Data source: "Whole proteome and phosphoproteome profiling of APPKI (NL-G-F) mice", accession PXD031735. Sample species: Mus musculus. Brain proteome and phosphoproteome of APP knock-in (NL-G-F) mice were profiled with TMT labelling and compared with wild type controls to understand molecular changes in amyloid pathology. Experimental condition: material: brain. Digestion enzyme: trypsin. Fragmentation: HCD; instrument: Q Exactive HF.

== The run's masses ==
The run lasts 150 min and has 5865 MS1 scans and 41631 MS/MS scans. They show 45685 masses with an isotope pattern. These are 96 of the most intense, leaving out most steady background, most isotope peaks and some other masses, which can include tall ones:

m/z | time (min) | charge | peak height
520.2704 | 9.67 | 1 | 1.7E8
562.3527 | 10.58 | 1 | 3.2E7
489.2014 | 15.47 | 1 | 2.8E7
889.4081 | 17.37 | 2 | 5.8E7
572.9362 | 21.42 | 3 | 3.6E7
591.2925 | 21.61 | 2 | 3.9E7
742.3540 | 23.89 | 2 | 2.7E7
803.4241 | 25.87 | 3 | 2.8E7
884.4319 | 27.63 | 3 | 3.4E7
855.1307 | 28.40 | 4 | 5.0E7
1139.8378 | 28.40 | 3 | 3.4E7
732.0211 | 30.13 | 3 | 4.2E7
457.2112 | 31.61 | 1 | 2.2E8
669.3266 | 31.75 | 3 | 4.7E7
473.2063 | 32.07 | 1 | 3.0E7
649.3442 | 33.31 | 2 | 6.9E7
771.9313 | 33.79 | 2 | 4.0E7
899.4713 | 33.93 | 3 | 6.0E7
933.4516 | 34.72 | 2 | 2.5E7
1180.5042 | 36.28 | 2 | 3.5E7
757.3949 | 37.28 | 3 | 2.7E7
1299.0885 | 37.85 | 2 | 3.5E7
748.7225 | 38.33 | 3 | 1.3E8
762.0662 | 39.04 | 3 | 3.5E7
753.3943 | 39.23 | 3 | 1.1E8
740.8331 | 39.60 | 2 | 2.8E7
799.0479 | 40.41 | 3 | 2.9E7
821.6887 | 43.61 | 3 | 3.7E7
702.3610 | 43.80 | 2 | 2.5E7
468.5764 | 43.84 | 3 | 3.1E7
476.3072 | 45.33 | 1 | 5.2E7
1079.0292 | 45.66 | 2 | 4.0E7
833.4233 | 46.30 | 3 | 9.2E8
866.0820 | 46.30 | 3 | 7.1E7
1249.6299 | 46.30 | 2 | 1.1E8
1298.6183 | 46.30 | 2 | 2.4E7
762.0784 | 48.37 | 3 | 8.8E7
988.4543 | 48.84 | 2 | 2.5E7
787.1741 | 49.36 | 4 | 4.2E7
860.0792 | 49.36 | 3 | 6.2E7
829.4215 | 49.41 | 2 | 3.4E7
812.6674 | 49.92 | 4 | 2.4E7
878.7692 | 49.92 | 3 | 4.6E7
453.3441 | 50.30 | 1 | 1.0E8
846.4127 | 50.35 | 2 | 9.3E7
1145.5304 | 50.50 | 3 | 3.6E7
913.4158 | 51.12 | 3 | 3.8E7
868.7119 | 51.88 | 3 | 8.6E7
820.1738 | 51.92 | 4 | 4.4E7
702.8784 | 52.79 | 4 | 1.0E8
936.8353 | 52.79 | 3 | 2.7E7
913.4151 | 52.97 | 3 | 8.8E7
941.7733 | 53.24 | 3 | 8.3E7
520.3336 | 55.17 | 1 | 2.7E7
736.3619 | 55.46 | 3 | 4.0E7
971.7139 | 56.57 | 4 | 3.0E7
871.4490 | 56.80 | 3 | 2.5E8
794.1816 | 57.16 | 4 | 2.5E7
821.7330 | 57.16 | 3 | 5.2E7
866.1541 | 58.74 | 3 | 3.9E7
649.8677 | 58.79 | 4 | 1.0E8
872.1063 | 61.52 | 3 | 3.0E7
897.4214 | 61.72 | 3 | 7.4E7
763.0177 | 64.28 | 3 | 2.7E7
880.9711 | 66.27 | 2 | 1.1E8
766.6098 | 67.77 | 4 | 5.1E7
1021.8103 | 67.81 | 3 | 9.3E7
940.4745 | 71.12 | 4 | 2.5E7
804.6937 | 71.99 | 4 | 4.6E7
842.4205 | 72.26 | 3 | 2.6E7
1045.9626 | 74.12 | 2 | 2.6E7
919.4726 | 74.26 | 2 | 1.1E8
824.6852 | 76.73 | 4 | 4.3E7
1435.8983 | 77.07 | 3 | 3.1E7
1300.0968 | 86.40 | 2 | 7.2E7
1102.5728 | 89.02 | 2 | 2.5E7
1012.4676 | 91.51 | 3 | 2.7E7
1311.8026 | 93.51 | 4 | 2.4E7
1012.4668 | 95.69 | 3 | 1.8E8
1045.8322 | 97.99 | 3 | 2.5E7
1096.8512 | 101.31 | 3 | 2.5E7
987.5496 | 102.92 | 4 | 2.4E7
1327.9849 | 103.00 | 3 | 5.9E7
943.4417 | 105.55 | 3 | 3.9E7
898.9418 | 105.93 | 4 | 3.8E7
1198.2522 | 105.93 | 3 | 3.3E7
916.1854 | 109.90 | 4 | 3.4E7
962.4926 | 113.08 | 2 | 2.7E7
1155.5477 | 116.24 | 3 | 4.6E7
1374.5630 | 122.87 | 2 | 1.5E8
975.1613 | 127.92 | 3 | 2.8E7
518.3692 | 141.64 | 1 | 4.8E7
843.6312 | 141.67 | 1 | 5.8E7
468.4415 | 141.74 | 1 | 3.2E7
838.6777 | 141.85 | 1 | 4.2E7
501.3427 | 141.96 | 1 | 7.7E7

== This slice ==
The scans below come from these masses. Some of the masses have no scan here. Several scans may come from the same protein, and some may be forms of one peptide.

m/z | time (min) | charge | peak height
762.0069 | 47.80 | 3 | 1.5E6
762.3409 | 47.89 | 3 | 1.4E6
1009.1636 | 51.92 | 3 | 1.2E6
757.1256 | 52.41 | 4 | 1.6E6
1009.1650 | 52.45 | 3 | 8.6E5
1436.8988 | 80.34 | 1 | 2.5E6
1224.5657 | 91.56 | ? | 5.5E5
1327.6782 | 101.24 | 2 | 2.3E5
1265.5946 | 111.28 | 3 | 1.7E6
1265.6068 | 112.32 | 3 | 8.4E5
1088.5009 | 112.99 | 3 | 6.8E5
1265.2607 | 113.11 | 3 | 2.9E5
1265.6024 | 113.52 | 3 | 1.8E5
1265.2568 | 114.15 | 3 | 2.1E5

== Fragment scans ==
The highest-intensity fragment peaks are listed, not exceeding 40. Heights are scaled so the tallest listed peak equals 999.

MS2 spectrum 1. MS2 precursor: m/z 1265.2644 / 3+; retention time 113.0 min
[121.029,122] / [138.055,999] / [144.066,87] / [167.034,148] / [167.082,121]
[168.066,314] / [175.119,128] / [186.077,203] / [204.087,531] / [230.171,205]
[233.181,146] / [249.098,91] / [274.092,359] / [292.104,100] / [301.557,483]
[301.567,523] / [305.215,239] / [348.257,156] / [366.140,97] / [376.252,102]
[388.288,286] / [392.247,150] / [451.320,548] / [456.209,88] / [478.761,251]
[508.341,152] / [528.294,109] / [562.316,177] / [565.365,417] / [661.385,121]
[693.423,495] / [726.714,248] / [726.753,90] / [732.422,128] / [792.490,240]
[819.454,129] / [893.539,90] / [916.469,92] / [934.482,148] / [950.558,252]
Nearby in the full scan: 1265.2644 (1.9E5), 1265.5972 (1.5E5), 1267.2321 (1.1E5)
Proposed peptides: {"[TMTpro]-STS[Phospho]VSGEIYTLEHNDGSQS[Phospho]DTAVGTVGAGGK[TMTpro] via the M+1 peak": "outside chance, 10%", "[TMTpro]-STS[Phospho]VSGEIYTLEHNDGS[Phospho]QSDTAVGTVGAGGK[TMTpro] via the M+1 peak": "outside chance, 10%", "[TMTpro]-STS[Phospho]VSGEIYTLEHNDGSQSDT[Phospho]AVGTVGAGGK[TMTpro] via the M+1 peak": "outside chance, 10%", "[TMTpro]-STS[Phospho]VSGEIY[Phospho]TLEHNDGSQSDTAVGTVGAGGK[TMTpro] via the M+1 peak": "outside chance, 10%"}
Positional isomers that this scan does not fully resolve.
Annotation for the leading candidate: whole tag = 305.215, b1 = 392.247, y1 = 451.320, y2 = 508.341, b3-H3PO4 = 562.316, y3 = 565.365, b4-H3PO4 = 661.385, y5 = 693.423, y6 = 792.490, y7 = 893.539, b7-H3PO4 = 934.482, y8 = 950.558

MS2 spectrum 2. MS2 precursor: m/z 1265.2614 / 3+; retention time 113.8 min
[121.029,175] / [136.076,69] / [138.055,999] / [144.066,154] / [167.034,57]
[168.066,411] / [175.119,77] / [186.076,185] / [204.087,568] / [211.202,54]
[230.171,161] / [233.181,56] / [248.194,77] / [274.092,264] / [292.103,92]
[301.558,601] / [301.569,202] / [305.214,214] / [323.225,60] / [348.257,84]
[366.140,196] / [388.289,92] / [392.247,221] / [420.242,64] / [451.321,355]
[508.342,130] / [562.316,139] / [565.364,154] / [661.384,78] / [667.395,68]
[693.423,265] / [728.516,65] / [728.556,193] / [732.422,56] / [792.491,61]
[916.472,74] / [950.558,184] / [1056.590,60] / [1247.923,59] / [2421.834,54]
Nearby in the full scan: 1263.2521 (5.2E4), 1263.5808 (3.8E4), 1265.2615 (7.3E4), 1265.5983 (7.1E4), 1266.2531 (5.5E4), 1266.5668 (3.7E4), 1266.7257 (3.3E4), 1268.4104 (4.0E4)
Proposed peptides: {"[TMTpro]-STS[Phospho]VS[Phospho]GEIYTLEHNDGSQSDTAVGTVGAGGK[TMTpro] via the M+1 peak": "outside chance, 10%", "[TMTpro]-STS[Phospho]VSGEIYTLEHNDGSQS[Phospho]DTAVGTVGAGGK[TMTpro] via the M+1 peak": "outside chance, 10%", "[TMTpro]-STS[Phospho]VSGEIYTLEHNDGS[Phospho]QSDTAVGTVGAGGK[TMTpro] via the M+1 peak": "outside chance, 10%", "[TMTpro]-STS[Phospho]VSGEIYTLEHNDGSQSDT[Phospho]AVGTVGAGGK[TMTpro] via the M+1 peak": "outside chance, 5%"}
Positional isomers that this scan does not fully resolve.
Annotation for the leading candidate: immonium Y = 136.076, whole tag = 305.214, b1 = 392.247, y1 = 451.321, y2 = 508.342, b3-H3PO4 = 562.316, y3 = 565.364, b4-H3PO4 = 661.384, y5 = 693.423, y6 = 792.491, y8 = 950.558

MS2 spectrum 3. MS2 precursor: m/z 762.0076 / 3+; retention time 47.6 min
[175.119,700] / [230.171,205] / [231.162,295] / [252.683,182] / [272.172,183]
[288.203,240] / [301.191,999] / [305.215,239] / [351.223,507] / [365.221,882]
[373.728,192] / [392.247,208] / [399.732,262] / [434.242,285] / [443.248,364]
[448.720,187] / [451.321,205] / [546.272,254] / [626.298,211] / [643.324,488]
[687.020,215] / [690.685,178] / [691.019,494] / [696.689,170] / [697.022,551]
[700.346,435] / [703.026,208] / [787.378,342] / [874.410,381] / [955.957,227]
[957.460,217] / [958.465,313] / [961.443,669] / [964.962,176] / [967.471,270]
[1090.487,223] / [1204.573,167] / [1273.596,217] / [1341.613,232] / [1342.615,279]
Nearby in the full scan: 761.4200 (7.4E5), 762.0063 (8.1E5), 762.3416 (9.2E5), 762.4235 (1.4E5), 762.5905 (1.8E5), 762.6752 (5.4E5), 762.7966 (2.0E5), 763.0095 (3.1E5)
Proposed peptides: none found

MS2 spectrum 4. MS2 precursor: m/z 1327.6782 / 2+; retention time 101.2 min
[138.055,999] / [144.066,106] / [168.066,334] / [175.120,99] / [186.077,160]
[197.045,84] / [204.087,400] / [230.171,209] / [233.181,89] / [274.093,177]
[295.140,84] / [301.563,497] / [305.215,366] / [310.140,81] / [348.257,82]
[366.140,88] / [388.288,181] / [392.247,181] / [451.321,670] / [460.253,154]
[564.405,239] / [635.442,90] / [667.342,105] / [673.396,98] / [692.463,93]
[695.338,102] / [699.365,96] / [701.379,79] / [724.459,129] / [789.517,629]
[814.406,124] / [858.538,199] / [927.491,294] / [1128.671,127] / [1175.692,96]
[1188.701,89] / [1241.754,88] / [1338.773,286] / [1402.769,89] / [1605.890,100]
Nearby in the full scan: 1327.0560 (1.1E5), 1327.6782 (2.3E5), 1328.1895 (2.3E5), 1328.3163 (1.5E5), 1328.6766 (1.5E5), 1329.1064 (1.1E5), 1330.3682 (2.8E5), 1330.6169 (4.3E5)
Proposed peptides: {"[TMTpro]-M[Oxidation]ERPSISVIS[Phospho]PTS[Phospho]PGALK[TMTpro]": "outside chance, 35%", "[TMTpro]-M[Oxidation]ERPS[Phospho]ISVISPTS[Phospho]PGALK[TMTpro]": "outside chance, 25%", "[TMTpro]-M[Oxidation]ERPSIS[Phospho]VISPTS[Phospho]PGALK[TMTpro]": "outside chance, 20%"}
Positional isomers that this scan does not fully resolve.
Annotation for the leading candidate: whole tag = 305.215, y1 = 451.321, y2 = 564.405, y3 = 635.442, b3-CH4SO = 673.396, y4 = 692.463, y5 = 789.517, y6-H3PO4 = 858.538, b10-H3PO4 = 1402.769

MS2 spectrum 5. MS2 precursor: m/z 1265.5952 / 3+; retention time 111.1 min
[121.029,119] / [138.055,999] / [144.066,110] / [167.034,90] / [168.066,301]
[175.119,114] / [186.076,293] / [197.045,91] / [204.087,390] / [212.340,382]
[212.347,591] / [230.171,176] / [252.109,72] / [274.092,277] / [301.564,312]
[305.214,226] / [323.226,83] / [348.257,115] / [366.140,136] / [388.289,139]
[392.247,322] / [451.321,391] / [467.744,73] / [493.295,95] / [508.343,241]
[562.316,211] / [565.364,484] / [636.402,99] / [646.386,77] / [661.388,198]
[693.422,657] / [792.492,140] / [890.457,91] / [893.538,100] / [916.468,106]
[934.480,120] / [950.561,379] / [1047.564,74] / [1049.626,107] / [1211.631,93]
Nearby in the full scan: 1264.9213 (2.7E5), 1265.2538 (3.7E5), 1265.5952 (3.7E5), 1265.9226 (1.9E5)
Proposed peptides: {"[TMTpro]-STS[Phospho]VSGEIYTLEHNDGSQS[Phospho]DTAVGTVGAGGK[TMTpro] via the M+2 peak": "outside chance, 20%", "[TMTpro]-STS[Phospho]VSGEIYTLEHNDGS[Phospho]QSDTAVGTVGAGGK[TMTpro] via the M+2 peak": "outside chance, 20%", "[TMTpro]-STS[Phospho]VSGEIYTLEHNDGSQSDT[Phospho]AVGTVGAGGK[TMTpro] via the M+2 peak": "outside chance, 15%", "[TMTpro]-STS[Phospho]VSGEIYT[Phospho]LEHNDGSQSDTAVGTVGAGGK[TMTpro] via the M+2 peak": "outside chance, 10%"}
Positional isomers that this scan does not fully resolve.
Annotation for the leading candidate: whole tag = 305.214, b1 = 392.247, y1 = 451.321, b2 = 493.295, y2 = 508.343, b3-H3PO4 = 562.316, y3 = 565.364, y4 = 636.402, b4-H3PO4 = 661.388, y5 = 693.422, y6 = 792.492, y7 = 893.538, b7-H3PO4 = 934.480, y8 = 950.561, b8-H3PO4 = 1047.564, y9 = 1049.626

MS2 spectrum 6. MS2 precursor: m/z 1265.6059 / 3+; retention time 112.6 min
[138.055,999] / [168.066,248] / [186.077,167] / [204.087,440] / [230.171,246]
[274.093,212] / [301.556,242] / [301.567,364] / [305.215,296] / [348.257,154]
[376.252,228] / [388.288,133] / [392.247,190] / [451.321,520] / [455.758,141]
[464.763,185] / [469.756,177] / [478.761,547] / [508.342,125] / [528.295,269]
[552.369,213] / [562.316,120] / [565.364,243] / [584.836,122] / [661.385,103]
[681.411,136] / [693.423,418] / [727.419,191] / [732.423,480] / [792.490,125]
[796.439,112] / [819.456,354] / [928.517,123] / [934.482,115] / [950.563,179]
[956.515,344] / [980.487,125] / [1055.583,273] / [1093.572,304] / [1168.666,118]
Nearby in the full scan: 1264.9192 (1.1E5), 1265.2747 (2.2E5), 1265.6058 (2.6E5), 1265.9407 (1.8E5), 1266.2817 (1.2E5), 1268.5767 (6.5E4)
Proposed peptides: {"[TMTpro]-STS[Phospho]VSGEIYTLEHNDGSQS[Phospho]DTAVGTVGAGGK[TMTpro] via the M+2 peak": "outside chance, 10%", "[TMTpro]-STS[Phospho]VSGEIYTLEHNDGS[Phospho]QSDTAVGTVGAGGK[TMTpro] via the M+2 peak": "outside chance, 10%", "[TMTpro]-STS[Phospho]VSGEIY[Phospho]TLEHNDGSQSDTAVGTVGAGGK[TMTpro] via the M+2 peak": "outside chance, 5%", "[TMTpro]-STS[Phospho]VSGEIYTLEHNDGSQSDT[Phospho]AVGTVGAGGK[TMTpro] via the M+2 peak": "outside chance, 5%"}
Positional isomers that this scan does not fully resolve.
Annotation for the leading candidate: whole tag = 305.215, b1 = 392.247, y1 = 451.321, y2 = 508.342, b3-H3PO4 = 562.316, y3 = 565.364, b4-H3PO4 = 661.385, y5 = 693.423, y6 = 792.490, b7-H3PO4 = 934.482, y8 = 950.563

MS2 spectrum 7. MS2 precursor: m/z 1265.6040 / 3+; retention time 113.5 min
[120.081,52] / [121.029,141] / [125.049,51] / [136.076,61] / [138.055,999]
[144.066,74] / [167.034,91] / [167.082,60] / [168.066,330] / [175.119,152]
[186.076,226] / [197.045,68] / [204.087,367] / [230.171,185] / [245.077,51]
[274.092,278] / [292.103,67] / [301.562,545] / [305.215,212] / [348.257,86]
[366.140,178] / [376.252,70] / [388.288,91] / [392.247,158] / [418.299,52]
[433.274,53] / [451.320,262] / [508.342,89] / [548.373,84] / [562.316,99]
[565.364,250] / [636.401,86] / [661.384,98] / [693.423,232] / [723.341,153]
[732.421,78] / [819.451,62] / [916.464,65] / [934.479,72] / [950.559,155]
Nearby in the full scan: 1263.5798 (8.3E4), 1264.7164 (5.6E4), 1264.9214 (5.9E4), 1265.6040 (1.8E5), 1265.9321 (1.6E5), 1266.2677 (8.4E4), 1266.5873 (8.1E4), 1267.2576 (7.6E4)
Proposed peptides: {"[TMTpro]-STS[Phospho]VSGEIYTLEHNDGSQS[Phospho]DTAVGTVGAGGK[TMTpro] via the M+2 peak": "outside chance, 10%", "[TMTpro]-STS[Phospho]VSGEIYTLEHNDGS[Phospho]QSDTAVGTVGAGGK[TMTpro] via the M+2 peak": "outside chance, 10%", "[TMTpro]-STS[Phospho]VSGEIYTLEHNDGSQSDT[Phospho]AVGTVGAGGK[TMTpro] via the M+2 peak": "outside chance, 10%", "[TMTpro]-STSVS[Phospho]GEIYTLEHNDGSQS[Phospho]DTAVGTVGAGGK[TMTpro] via the M+2 peak": "outside chance, 5%"}
Positional isomers that this scan does not fully resolve.
Annotation for the leading candidate: immonium Y = 136.076, whole tag = 305.215, b1 = 392.247, y1 = 451.320, y2 = 508.342, b3-H3PO4 = 562.316, y3 = 565.364, y4 = 636.401, b4-H3PO4 = 661.384, y5 = 693.423, b7-H3PO4 = 934.479, y8 = 950.559

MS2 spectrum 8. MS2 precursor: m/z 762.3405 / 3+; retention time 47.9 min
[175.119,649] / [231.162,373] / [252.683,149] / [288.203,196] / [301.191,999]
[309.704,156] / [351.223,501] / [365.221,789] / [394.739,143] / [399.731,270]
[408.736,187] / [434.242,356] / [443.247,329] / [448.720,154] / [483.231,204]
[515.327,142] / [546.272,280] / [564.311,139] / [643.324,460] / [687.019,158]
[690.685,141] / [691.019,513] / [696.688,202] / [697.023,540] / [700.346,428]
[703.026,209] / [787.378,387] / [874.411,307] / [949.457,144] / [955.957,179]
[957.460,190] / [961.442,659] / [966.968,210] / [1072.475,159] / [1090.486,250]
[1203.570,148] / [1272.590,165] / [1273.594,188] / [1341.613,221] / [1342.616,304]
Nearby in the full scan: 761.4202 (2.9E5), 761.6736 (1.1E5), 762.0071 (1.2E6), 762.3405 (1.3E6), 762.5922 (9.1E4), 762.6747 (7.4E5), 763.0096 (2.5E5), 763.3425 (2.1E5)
Proposed peptides: none found

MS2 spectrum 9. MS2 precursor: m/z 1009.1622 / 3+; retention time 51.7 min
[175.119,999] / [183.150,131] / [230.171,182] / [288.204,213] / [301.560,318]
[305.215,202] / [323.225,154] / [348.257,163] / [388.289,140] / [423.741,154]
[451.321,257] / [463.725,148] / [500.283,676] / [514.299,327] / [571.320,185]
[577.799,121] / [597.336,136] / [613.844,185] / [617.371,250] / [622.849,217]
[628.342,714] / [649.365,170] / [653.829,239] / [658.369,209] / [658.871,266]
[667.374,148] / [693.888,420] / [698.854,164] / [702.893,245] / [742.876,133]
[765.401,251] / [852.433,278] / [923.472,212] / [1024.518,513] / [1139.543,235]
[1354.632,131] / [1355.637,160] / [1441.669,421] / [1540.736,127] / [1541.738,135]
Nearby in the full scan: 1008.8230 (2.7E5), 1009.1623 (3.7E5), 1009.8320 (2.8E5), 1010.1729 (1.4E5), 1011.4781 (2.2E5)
Proposed peptides: {"[TMTpro]-SRS[Phospho]QTPLSTAAVSSQDTASHGAPLDR via the M+1 peak": "outside chance, 35%", "[TMTpro]-S[Phospho]RSQTPLSTAAVSSQDTASHGAPLDR via the M+1 peak": "outside chance, 30%", "[TMTpro]-SRSQT[Phospho]PLSTAAVSSQDTASHGAPLDR via the M+1 peak": "outside chance, 30%"}
Positional isomers that this scan does not fully resolve.
Annotation for the leading candidate: y1 = 175.119, whole tag = 305.215, b5-H3PO4++ = 423.741, b5-H2O++ = 463.725, y4 = 500.283, y5 = 571.320, b7++ = 577.799, b3-H3PO4 = 617.371, b9-H3PO4++ = 622.849, y6 = 628.342, b10-H3PO4++ = 658.369, b10-H3PO4++ 13C = 658.871, b11-H3PO4++ = 693.888, b11++ = 742.876, y7 = 765.401, y8 = 852.433, y9 = 923.472, y10 = 1024.518, y11 = 1139.543, y13 = 1354.632, y13 13C = 1355.637, y14 = 1441.669, y15 = 1540.736, y15 13C = 1541.738

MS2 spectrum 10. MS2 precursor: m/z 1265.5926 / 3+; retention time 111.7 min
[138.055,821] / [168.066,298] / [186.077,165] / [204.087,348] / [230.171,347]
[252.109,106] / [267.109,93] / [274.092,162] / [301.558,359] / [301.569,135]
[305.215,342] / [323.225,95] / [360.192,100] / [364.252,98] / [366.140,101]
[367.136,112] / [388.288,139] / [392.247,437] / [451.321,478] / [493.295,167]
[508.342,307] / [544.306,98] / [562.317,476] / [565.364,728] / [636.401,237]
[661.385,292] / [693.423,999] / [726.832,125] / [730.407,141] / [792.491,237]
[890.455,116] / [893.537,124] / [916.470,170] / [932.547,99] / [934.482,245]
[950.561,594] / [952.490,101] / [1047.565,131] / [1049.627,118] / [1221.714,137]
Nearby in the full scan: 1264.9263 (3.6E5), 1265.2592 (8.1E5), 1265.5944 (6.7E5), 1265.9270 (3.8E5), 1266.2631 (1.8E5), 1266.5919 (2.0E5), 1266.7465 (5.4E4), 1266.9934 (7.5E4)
Proposed peptides: {"[TMTpro]-STS[Phospho]VSGEIYTLEHNDGS[Phospho]QSDTAVGTVGAGGK[TMTpro] via the M+2 peak": "outside chance, 25%", "[TMTpro]-STS[Phospho]VSGEIYTLEHNDGSQS[Phospho]DTAVGTVGAGGK[TMTpro] via the M+2 peak": "outside chance, 20%", "[TMTpro]-STS[Phospho]VSGEIYT[Phospho]LEHNDGSQSDTAVGTVGAGGK[TMTpro] via the M+2 peak": "outside chance, 15%", "[TMTpro]-STS[Phospho]VSGEIY[Phospho]TLEHNDGSQSDTAVGTVGAGGK[TMTpro] via the M+2 peak": "outside chance, 10%"}
Positional isomers that this scan does not fully resolve.
Annotation for the leading candidate: int. HN = 252.109, int. EH = 267.109, whole tag = 305.215, a1 = 364.252, int. HND = 367.136, b1 = 392.247, y1 = 451.321, b2 = 493.295, y2 = 508.342, b3-H3PO4 = 562.317, y3 = 565.364, y4 = 636.401, b4-H3PO4 = 661.385, y5 = 693.423, y6 = 792.491, y7 = 893.537, y8-H2O = 932.547, b7-H3PO4 = 934.482, y8 = 950.561, b8-H3PO4 = 1047.565, y9 = 1049.627, y11 = 1221.714

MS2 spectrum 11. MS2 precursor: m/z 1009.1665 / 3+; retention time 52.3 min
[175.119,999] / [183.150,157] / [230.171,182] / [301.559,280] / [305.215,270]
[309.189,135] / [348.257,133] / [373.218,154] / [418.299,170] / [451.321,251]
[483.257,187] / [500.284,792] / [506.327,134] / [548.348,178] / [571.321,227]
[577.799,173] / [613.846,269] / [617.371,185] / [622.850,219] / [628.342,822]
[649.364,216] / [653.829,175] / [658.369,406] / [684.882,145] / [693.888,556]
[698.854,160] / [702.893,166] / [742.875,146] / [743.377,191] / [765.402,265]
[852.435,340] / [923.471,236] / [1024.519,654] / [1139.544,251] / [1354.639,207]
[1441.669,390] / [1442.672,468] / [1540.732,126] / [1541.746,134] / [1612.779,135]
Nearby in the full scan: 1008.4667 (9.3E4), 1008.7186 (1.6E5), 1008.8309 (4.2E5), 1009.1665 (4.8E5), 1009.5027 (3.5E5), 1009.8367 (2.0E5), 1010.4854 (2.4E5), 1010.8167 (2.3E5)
Proposed peptides: {"[TMTpro]-SRS[Phospho]QTPLSTAAVSSQDTASHGAPLDR via the M+1 peak": "probable, 90%", "[TMTpro]-S[Phospho]RSQTPLSTAAVSSQDTASHGAPLDR via the M+1 peak": "outside chance, 5%"}
Positional isomers that this scan does not fully resolve.
Annotation for the leading candidate: y1 = 175.119, whole tag = 305.215, b3-H3PO4++ = 309.189, b4-H3PO4++ = 373.218, y4-NH3 = 483.257, y4 = 500.284, b2 = 548.348, y5 = 571.321, b7++ = 577.799, b3-H3PO4 = 617.371, b9-H3PO4++ = 622.850, y6 = 628.342, b10-H3PO4++ = 658.369, b11-H3PO4++ = 693.888, b11++ = 742.875, b11++ 13C = 743.377, y7 = 765.402, y8 = 852.435, y9 = 923.471, y10 = 1024.519, y11 = 1139.544, y13 = 1354.639, y14 = 1441.669, y14 13C = 1442.672, y15 = 1540.732, y15 13C = 1541.746

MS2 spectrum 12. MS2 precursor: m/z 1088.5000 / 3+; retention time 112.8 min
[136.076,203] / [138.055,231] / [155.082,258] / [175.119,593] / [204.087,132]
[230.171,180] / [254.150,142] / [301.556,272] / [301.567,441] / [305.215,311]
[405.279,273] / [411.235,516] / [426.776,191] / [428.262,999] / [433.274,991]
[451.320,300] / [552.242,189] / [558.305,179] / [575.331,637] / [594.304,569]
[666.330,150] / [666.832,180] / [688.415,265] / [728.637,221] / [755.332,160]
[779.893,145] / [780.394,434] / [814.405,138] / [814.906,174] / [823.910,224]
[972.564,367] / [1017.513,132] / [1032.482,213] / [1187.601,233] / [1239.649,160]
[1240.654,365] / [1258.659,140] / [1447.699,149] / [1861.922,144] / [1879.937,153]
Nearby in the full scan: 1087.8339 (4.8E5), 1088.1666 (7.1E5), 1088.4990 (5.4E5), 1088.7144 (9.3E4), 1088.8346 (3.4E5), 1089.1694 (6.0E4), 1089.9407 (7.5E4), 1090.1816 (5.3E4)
Proposed peptides: {"[TMTpro]-QPS[Phospho]RESTDGSINSYS[Phospho]SEGNLIFPGVR via the M+2 peak": "outside chance, 10%", "[TMTpro]-QPS[Phospho]RESTDGSINSYSS[Phospho]EGNLIFPGVR via the M+2 peak": "outside chance, 10%", "[TMTpro]-QPSRES[Phospho]TDGSINSYS[Phospho]SEGNLIFPGVR via the M+2 peak": "outside chance, 10%", "[TMTpro]-QPSRES[Phospho]TDGSINSYSS[Phospho]EGNLIFPGVR via the M+2 peak": "outside chance, 10%"}
Positional isomers that this scan does not fully resolve.
Annotation for the leading candidate: immonium Y = 136.076, int. PG = 155.082, y1 = 175.119, int. PGV = 254.150, whole tag = 305.215, a1 = 405.279, y4-NH3 = 411.235, y4 = 428.262, b1 = 433.274, y5-NH3 = 558.305, y5 = 575.331, b8-H3PO4++ = 594.304, b10-H3PO4++ = 666.330, b10-H3PO4++ 13C = 666.832, y6 = 688.415, b12-H3PO4++ = 779.893, b12-H3PO4++ 13C = 780.394, y9 = 972.564, b8-H3PO4 = 1187.601

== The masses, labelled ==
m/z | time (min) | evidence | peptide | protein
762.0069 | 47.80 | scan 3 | unlabelled | -
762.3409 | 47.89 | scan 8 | unlabelled | -
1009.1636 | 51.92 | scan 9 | [TMTpro]-SRS[Phospho]QTPLSTAAVSSQDTASHGAPLDR via the M+1 peak (site uncertain) | Rims1
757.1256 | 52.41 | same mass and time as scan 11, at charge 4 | [TMTpro]-SRS[Phospho]QTPLSTAAVSSQDTASHGAPLDR via the M+1 peak (site uncertain) | Rims1
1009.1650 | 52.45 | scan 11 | [TMTpro]-SRS[Phospho]QTPLSTAAVSSQDTASHGAPLDR via the M+1 peak (site uncertain) | Rims1
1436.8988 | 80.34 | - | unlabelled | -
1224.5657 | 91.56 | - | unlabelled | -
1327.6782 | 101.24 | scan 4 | [TMTpro]-M[Oxidation]ERPSISVIS[Phospho]PTS[Phospho]PGALK[TMTpro] (site uncertain) | Rims1
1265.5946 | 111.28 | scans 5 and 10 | [TMTpro]-STS[Phospho]VSGEIYTLEHNDGS[Phospho]QSDTAVGTVGAGGK[TMTpro] via the M+2 peak (only a guess) | Rims1, if the peptide is right
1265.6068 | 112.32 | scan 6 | [TMTpro]-STS[Phospho]VSGEIYTLEHNDGSQS[Phospho]DTAVGTVGAGGK[TMTpro] via the M+2 peak (only a guess) | Rims1, if the peptide is right
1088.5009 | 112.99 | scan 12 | [TMTpro]-QPS[Phospho]RESTDGSINSYS[Phospho]SEGNLIFPGVR via the M+2 peak (only a guess) | Rims1, if the peptide is right
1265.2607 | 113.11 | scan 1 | [TMTpro]-STS[Phospho]VSGEIYTLEHNDGSQS[Phospho]DTAVGTVGAGGK[TMTpro] via the M+1 peak (only a guess) | Rims1, if the peptide is right
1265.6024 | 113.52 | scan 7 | [TMTpro]-STS[Phospho]VSGEIYTLEHNDGSQS[Phospho]DTAVGTVGAGGK[TMTpro] via the M+2 peak (only a guess) | Rims1, if the peptide is right
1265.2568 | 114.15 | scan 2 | [TMTpro]-STS[Phospho]VS[Phospho]GEIYTLEHNDGSQSDTAVGTVGAGGK[TMTpro] via the M+1 peak (only a guess) | Rims1, if the peptide is right

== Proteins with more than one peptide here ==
- Scans 4, 9 and 11: 2 peptides of Regulating synaptic membrane exocytosis protein 1 (Rims1, Q99NE5). These scans cover residues 239-264 and 554-571 of its 1463 residues. Scans 1, 2, 5, 6, 7, 10 and 12 may belong here too.